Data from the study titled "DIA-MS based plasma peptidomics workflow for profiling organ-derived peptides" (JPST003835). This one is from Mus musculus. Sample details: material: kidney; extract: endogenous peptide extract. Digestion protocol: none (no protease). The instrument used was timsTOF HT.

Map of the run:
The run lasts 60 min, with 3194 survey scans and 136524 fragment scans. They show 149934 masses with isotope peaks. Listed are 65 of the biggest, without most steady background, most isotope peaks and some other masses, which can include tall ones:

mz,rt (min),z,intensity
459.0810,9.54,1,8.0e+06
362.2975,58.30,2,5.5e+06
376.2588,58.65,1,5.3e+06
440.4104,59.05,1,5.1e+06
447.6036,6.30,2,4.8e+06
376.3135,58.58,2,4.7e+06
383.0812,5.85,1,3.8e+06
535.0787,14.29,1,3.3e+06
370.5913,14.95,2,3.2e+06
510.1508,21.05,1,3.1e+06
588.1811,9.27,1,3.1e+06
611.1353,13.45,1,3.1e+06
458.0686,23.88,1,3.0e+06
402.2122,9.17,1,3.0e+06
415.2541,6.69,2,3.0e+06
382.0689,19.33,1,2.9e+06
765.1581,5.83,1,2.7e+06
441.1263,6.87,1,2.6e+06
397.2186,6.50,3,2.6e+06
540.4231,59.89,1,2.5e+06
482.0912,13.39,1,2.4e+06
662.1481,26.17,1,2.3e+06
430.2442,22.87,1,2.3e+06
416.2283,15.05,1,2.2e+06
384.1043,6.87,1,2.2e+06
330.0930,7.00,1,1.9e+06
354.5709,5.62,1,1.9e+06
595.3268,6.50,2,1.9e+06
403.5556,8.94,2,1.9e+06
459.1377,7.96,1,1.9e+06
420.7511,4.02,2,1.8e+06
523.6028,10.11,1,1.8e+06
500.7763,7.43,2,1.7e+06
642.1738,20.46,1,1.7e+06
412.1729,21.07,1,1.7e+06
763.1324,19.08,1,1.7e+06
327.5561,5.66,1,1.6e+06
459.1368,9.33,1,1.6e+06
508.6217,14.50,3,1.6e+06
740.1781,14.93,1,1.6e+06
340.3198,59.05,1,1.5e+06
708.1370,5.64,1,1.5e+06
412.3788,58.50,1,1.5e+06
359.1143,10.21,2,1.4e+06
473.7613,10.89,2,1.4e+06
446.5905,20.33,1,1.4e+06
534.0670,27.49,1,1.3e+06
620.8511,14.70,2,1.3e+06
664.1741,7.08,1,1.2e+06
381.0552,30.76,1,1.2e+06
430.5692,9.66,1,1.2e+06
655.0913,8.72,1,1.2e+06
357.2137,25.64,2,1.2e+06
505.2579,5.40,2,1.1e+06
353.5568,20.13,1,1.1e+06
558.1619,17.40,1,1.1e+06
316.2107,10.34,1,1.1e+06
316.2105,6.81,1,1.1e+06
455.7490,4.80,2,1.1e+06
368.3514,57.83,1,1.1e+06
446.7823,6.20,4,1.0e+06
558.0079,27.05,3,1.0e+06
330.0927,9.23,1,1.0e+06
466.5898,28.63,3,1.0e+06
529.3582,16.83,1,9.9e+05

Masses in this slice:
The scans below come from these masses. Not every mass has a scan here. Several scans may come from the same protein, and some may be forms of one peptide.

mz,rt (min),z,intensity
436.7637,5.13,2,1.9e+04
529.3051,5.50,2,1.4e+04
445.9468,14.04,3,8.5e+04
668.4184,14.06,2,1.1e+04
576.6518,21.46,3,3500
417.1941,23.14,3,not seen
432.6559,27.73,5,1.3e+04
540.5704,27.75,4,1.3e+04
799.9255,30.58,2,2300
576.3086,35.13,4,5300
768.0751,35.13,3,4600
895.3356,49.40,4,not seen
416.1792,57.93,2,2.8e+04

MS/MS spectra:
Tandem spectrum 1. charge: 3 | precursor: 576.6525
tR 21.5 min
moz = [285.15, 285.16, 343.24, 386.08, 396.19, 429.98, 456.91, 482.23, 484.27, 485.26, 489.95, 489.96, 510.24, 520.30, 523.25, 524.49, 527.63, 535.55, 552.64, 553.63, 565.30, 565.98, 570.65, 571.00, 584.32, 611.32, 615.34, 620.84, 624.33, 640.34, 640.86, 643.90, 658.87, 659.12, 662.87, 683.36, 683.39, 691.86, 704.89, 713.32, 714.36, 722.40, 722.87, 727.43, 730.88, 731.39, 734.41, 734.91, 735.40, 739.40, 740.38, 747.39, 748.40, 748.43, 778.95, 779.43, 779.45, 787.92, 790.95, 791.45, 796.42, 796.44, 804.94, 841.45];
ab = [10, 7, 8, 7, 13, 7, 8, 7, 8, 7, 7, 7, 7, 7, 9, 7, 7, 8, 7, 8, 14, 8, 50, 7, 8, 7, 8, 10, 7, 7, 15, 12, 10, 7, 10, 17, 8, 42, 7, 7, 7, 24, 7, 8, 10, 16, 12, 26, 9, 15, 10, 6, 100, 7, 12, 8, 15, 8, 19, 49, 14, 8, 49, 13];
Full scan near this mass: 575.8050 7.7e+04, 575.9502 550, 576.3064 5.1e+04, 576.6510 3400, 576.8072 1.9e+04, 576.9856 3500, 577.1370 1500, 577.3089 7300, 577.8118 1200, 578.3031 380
Proposed peptide: GNLQNLERKNAGSLLT [probable]
Peak annotations: b3 = 285.15, b4-NH3 = 396.19, b5-NH3 = 510.24, p-H2O^3 = 570.65, b10^2 = 584.32, b11-NH3^2 = 611.32, b6 = 640.34, b13-NH3^2 = 683.36, b13^2 = 691.86, y13^2 = 722.40, b14-H2O^2 = 739.40, b14^2 = 748.40, y14^2 = 778.95, y14^2 isotope = 779.45, b15-NH3^2 = 796.42, b15^2 = 804.94

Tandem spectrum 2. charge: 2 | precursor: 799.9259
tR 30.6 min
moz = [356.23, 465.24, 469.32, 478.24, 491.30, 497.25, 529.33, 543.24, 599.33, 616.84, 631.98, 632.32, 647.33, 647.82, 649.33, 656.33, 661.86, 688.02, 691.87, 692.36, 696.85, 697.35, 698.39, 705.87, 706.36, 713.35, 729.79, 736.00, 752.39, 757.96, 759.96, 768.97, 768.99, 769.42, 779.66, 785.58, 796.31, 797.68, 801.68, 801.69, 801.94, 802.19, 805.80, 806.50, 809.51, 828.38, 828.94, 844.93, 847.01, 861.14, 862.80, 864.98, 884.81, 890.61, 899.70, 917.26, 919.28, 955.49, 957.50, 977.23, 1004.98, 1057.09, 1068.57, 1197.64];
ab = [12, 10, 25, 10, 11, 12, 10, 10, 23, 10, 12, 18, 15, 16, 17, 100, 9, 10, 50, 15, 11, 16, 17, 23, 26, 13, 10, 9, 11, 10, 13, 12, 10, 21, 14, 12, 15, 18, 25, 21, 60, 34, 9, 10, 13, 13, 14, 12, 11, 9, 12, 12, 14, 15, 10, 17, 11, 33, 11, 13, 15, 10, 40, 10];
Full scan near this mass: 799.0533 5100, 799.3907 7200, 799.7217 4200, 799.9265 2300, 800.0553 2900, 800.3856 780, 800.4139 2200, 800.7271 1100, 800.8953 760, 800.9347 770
Proposed peptide: KNLINDAGEIQDVVA [confident]
Peak annotations: b3 = 356.23, b4 = 469.32, b9^2 = 478.24, b12-H2O^2 = 647.33, b12-NH3^2 = 647.82, b12^2 = 656.33, b13-H2O^2 = 696.85, b13-NH3^2 = 697.35, b6 = 698.39, b13^2 = 705.87, b13^2 isotope = 706.36, b7-NH3 = 752.39, b7 = 769.42, b9 = 955.49, b10 = 1068.57

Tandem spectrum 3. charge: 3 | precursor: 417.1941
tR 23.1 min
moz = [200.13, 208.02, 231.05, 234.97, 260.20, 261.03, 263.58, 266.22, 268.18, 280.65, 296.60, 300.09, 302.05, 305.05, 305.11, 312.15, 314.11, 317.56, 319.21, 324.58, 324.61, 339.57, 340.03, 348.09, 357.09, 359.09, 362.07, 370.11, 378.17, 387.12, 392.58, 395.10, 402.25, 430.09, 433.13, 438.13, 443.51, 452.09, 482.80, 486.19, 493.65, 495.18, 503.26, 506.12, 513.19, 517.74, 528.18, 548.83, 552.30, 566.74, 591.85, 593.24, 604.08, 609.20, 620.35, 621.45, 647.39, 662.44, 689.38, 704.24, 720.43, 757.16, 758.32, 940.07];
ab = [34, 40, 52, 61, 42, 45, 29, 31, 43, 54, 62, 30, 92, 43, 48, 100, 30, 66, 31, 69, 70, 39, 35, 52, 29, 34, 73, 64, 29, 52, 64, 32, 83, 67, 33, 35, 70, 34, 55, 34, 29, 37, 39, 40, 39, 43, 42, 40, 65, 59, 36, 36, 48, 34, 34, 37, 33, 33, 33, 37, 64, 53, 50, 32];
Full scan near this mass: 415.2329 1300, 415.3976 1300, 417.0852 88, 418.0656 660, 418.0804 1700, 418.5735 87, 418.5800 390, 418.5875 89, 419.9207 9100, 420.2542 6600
Proposed peptide: unidentified

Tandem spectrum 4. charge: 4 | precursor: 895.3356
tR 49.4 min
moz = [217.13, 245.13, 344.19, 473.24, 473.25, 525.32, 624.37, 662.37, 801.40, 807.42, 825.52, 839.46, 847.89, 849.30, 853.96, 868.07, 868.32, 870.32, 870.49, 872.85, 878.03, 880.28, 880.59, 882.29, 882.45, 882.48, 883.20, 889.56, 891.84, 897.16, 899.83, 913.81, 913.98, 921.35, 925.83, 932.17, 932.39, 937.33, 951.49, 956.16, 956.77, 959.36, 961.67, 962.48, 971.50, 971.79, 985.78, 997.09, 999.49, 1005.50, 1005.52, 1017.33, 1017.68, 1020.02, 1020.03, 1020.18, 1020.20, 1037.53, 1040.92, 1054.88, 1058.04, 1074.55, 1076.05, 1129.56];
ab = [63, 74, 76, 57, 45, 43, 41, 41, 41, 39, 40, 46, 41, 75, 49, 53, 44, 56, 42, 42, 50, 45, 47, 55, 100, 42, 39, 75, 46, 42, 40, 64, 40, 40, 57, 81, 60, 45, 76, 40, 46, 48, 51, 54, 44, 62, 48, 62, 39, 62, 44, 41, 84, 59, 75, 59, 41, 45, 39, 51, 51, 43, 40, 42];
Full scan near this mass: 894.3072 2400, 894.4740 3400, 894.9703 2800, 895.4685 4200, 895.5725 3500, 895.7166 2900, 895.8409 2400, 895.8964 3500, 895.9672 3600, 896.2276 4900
Proposed peptide: no reliable match

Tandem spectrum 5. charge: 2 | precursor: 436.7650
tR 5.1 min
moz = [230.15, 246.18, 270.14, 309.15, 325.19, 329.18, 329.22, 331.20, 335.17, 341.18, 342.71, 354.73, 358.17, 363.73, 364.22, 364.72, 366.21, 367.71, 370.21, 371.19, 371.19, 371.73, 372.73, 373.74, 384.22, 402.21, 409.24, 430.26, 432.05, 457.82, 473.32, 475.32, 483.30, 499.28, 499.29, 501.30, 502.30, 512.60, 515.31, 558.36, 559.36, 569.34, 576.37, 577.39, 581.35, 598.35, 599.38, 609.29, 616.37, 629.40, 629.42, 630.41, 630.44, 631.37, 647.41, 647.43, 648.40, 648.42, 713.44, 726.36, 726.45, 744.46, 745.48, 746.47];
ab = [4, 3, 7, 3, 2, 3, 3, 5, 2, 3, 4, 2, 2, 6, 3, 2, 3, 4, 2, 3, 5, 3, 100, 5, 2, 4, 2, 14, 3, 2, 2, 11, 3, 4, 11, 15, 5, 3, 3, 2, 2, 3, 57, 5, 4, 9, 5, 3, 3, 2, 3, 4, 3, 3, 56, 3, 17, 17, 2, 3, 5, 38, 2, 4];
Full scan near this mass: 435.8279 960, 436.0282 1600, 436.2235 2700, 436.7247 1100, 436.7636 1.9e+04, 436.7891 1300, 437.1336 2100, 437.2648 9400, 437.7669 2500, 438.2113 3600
Proposed peptide: GAPATTKVK [probable]
Peak annotations: y2 = 246.18, PAT internal = 270.14, TKV internal = 329.22, TTK internal = 331.20, y7-H2O^2 = 363.73, y7-NH3^2 = 364.22, PATT internal = 371.19, y7^2 = 372.73, TTKV internal = 430.26, y4 = 475.32, PATTK internal = 499.29, y5-H2O = 558.36, y5 = 576.37, PATTKV internal = 598.35, y6-H2O = 629.40, y6 = 647.41, y7-H2O = 726.45, y7 = 744.46

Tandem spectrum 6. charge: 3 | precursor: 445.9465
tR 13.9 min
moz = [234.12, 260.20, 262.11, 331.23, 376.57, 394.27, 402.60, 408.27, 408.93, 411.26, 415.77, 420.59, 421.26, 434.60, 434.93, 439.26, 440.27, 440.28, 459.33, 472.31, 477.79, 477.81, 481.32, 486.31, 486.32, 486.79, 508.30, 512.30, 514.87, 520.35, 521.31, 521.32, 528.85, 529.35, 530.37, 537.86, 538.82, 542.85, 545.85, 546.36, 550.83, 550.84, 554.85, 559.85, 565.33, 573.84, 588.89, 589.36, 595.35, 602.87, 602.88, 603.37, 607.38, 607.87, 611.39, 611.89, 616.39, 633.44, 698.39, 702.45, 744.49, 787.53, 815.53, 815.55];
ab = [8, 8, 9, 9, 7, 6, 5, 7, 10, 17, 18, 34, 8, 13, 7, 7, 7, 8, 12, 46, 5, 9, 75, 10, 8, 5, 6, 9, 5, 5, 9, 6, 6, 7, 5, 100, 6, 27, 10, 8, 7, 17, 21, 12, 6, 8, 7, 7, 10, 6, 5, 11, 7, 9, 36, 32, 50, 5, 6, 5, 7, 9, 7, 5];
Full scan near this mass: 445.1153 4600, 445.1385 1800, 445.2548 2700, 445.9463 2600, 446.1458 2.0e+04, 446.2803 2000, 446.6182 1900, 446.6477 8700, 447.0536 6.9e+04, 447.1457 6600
Proposed peptide: NFLFRKAKAKL [confident]
Peak annotations: a2 = 234.12, y2 = 260.20, b2 = 262.11, y3 = 331.23, b7^2 = 439.26, p-NH3^3 = 440.27, y4 = 459.33, y8^2 = 481.32, y9-NH3^2 = 529.35, y5 = 530.37, y9^2 = 537.86, b9^2 = 538.82, b10^2 = 602.87, y10-NH3^2 = 602.88, y10^2 = 611.39

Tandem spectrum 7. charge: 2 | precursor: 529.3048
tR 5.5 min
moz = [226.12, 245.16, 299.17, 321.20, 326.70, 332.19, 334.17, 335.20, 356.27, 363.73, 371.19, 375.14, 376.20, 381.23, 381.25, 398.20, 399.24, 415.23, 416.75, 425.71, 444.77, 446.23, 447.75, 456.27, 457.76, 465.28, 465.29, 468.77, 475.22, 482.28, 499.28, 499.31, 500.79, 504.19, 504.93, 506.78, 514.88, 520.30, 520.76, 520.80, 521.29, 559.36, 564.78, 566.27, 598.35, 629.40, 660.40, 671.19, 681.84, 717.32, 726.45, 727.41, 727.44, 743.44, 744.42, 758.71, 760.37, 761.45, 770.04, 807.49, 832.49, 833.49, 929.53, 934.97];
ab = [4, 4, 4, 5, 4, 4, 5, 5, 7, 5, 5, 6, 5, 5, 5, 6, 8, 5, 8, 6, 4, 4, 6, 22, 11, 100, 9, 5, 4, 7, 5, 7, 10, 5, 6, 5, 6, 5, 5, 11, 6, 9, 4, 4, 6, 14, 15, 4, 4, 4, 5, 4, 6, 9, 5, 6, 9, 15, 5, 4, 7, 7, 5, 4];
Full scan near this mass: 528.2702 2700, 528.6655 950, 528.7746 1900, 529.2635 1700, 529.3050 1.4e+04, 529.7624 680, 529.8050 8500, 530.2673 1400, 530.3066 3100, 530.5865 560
Compared with scan 5, this peptide measures about 185.08 Da heavier. Shifted by that mass, divided by the ion's charge: scan 5's y4 to 660.40 (y6 here), y5 to 761.45 (y7 here), y6 to 832.49 (y8 here), y7 to 929.53 (y9 here), y7^2 to 465.28 (y9^2 here).
Proposed peptide: GAPATTKVKAN [confident]
Peak annotations: b3 = 226.12, y3 = 332.19, KVK internal = 356.27, PATT internal = 371.19, y7^2 = 381.23, b5 = 398.20, y8^2 = 416.75, y9-H2O^2 = 456.27, y9^2 = 465.28, PATTK internal = 499.28, y10^2 = 500.79, p-H2O^2 = 520.30, p-NH3^2 = 520.80, y5 = 559.36, PATTKV internal = 598.35, y6 = 660.40, y7-H2O = 743.44, y7-NH3 = 744.42, y7 = 761.45, y8 = 832.49, y8 isotope = 833.49, y9 = 929.53

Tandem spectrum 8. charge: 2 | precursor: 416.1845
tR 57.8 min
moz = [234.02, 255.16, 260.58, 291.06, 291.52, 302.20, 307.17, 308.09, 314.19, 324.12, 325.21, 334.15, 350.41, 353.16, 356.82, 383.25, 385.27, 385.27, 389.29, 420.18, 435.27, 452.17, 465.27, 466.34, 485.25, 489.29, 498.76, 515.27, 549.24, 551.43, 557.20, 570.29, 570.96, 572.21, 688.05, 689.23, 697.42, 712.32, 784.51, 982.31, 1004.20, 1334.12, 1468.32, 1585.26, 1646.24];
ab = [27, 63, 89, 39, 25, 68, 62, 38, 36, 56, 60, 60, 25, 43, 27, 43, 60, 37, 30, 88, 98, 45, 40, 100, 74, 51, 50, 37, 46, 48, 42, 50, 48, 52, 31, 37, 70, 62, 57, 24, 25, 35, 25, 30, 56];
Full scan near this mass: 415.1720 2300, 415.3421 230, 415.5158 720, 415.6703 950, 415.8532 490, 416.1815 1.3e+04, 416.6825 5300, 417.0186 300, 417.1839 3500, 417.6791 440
Proposed peptide: GGDGGGGGGLAG [possible]
Peak annotations: b9 = 572.21

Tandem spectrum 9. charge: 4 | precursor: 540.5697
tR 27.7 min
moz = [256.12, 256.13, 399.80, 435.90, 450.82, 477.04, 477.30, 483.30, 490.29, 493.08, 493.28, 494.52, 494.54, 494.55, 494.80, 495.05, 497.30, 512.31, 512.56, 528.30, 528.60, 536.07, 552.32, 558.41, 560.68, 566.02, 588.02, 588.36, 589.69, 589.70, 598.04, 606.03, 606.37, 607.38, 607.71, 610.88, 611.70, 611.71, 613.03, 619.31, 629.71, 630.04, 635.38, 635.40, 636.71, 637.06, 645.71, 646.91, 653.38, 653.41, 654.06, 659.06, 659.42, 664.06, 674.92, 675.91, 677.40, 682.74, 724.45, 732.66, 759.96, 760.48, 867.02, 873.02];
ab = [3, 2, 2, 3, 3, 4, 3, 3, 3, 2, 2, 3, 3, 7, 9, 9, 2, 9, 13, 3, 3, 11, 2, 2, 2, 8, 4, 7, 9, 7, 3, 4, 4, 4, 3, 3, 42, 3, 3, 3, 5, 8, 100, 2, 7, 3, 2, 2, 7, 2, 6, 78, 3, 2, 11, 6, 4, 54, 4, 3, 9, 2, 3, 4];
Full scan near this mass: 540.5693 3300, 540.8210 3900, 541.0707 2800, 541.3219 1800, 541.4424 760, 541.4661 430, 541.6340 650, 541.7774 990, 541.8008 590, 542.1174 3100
Proposed peptide: [Acetyl]-AAAAASRAVGAKLGLREIRVH [confident]
Peak annotations: b3 = 256.13, y13^3 = 483.30, y8^2 = 490.29, y19^4 = 494.55, y20^4 = 512.31, y20^4 isotope = 512.56, p-H2O^4 = 536.07, y16^3 = 588.02, y16^3 isotope = 588.36, y10^2 = 610.88, y17^3 = 611.70, y18^3 = 635.38, y19^3 = 659.06, y12^2 = 674.92, y20^3 = 682.74, y13^2 = 724.45, y14^2 = 759.96, y16-NH3^2 = 873.02

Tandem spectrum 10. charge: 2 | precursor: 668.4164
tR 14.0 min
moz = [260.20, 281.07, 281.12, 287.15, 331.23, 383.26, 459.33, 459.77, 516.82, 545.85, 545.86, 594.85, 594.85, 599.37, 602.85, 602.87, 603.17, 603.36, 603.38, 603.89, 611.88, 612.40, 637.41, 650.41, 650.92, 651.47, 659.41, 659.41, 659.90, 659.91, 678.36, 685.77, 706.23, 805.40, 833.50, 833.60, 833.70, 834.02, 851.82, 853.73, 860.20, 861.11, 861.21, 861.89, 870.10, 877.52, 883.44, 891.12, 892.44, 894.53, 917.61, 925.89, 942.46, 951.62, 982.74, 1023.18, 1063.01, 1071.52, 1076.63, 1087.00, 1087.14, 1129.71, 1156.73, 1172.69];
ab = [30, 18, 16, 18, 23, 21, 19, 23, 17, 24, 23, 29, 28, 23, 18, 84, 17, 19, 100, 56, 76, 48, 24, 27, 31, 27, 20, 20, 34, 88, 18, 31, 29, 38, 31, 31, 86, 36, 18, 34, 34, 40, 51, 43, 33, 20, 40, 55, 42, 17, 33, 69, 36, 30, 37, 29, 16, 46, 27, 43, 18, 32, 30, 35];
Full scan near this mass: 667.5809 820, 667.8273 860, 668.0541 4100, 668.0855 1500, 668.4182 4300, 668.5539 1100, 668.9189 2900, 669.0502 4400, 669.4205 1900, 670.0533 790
Same neutral mass as scan 6, in a different charge state and at about the same time. Recurring here: that scan's b10^2, y2, y3 and y4.
Proposed peptide: NFLFRKAKAKL [probable]
Peak annotations: y2 = 260.20, y3 = 331.23, y4 = 459.33, b10^2 = 602.87, b10^2 isotope = 603.38, p-H2O^2 = 659.41, p-NH3^2 = 659.91, b5 = 678.36, b7 = 877.52, b9 = 1076.63

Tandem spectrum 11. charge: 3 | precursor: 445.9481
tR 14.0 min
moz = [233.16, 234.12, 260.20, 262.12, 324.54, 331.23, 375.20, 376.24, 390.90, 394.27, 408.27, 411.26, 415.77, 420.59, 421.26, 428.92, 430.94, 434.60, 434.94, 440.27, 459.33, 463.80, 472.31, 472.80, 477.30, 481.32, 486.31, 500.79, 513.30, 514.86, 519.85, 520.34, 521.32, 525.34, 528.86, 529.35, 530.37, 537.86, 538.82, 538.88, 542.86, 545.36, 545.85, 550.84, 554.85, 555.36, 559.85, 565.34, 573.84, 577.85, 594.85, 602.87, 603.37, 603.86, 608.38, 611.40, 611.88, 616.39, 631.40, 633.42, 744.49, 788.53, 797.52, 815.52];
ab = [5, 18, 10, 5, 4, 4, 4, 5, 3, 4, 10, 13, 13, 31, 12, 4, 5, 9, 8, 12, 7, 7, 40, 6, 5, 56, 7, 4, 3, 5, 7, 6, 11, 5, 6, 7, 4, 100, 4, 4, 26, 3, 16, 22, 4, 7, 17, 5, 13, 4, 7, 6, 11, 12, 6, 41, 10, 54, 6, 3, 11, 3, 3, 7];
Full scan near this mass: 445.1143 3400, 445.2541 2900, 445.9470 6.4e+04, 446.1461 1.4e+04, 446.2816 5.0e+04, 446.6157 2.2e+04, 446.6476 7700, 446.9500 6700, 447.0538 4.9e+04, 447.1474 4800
The same neutral mass as scan 10, in a different charge state and at about the same time. The peaks in common include that scan's b10^2, y2, y3 and y4.
Proposed peptide: NFLFRKAKAKL [confident]
Peak annotations: a2 = 234.12, y2 = 260.20, b2 = 262.12, y3 = 331.23, b3 = 375.20, p-NH3^3 = 440.27, y4 = 459.33, y8-NH3^2 = 472.80, y8^2 = 481.32, y9-NH3^2 = 529.35, y5 = 530.37, y9^2 = 537.86, b9^2 = 538.82, LFRK internal = 545.36, b10^2 = 602.87, y10^2 = 611.40, y7-NH3 = 797.52

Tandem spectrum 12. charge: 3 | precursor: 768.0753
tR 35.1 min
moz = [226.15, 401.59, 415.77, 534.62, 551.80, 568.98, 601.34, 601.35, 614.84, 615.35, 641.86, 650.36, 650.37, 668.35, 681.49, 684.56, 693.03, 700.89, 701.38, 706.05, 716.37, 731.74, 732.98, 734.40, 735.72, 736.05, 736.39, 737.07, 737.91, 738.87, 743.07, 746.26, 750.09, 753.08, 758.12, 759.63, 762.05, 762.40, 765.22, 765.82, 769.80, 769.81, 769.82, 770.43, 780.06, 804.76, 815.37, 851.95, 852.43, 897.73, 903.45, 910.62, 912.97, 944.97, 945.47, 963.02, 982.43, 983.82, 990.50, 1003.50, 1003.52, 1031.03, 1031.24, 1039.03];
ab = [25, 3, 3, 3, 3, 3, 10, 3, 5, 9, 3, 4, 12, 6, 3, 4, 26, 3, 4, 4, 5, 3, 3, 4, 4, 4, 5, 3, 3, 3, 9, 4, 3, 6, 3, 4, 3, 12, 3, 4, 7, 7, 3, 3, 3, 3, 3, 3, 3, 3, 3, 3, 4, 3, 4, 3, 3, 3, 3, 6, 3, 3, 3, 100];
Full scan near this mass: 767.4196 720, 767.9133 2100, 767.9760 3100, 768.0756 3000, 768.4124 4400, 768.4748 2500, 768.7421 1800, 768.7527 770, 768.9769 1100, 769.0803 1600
Proposed peptide: PKPGVFNFVNKATWDARNALG [probable]
Peak annotations: b2 = 226.15, y6 = 601.34, b11^2 = 614.84, b12-NH3^2 = 641.86, b12^2 = 650.37, b13^2 = 700.89, b13^2 isotope = 701.38, y7 = 716.37, y20^3 = 735.72, p-NH3^3 = 762.40, y16-H2O^2 = 903.45, y18^2 = 990.50, y9 = 1003.50, y19^2 = 1039.03

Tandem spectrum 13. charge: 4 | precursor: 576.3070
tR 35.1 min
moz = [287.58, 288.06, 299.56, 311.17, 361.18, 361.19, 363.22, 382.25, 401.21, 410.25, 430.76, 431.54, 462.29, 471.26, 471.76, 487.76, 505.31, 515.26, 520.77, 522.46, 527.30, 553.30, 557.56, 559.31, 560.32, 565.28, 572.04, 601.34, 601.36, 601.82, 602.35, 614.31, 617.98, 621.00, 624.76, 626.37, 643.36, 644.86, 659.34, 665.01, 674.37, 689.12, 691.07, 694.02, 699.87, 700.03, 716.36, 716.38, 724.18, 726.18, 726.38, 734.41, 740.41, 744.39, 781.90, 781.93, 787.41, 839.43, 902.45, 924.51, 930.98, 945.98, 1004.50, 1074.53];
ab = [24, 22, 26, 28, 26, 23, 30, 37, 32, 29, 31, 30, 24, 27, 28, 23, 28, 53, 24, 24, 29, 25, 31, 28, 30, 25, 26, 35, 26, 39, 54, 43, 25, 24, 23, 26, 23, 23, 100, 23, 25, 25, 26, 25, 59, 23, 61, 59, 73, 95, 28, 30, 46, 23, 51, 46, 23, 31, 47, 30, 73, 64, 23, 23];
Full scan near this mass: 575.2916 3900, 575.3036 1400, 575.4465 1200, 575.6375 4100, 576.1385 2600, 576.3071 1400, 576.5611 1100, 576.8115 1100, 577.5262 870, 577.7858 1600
Proposed peptide: PKPGVFNFVNKATWDARNALG [probable]
Peak annotations: p-NH3^4 = 572.04, y6 = 601.34, y11^2 = 601.82, b6 = 626.37, y13-NH3^2 = 699.87, y7 = 716.36, b7 = 740.41, y14^2 = 781.90, y8 = 902.45, y10 = 1074.53

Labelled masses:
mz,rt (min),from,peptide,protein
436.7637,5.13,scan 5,GAPATTKVK,Elovl1
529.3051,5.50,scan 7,GAPATTKVKAN,Elovl1
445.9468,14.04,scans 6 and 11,NFLFRKAKAKL,Eci3
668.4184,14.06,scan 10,NFLFRKAKAKL,Eci3
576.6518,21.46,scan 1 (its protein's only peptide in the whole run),GNLQNLERKNAGSLLT,Atp6v1c1 (rests on one peptide)
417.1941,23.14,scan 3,unassigned,-
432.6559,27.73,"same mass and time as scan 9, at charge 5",[Acetyl]-AAAAASRAVGAKLGLREIRVH,Ndufa2
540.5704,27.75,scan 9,[Acetyl]-AAAAASRAVGAKLGLREIRVH,Ndufa2
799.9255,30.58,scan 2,KNLINDAGEIQDVVA,Eci3
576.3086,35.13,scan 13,PKPGVFNFVNKATWDARNALG,Eci3
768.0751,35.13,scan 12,PKPGVFNFVNKATWDARNALG,Eci3
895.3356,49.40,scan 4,unassigned,-
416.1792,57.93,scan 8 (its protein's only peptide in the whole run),GGDGGGGGGLAG (uncertain),"Tbc1d9, if the peptide is right (rests on one peptide)"

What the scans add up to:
- Scans 2, 6, 10, 11, 12 and 13: 3 peptides of Enoyl-CoA delta isomerase 3, peroxisomal (Eci3, Q78JN3). These scans cover residues 2-22, 125-139 and 307-317 of its 317 residues.
- Scans 5 and 7: 2 peptides of Very long chain fatty acid elongase 1 (Elovl1, Q9JLJ5). These scans cover residues 269-279 of its 279 residues.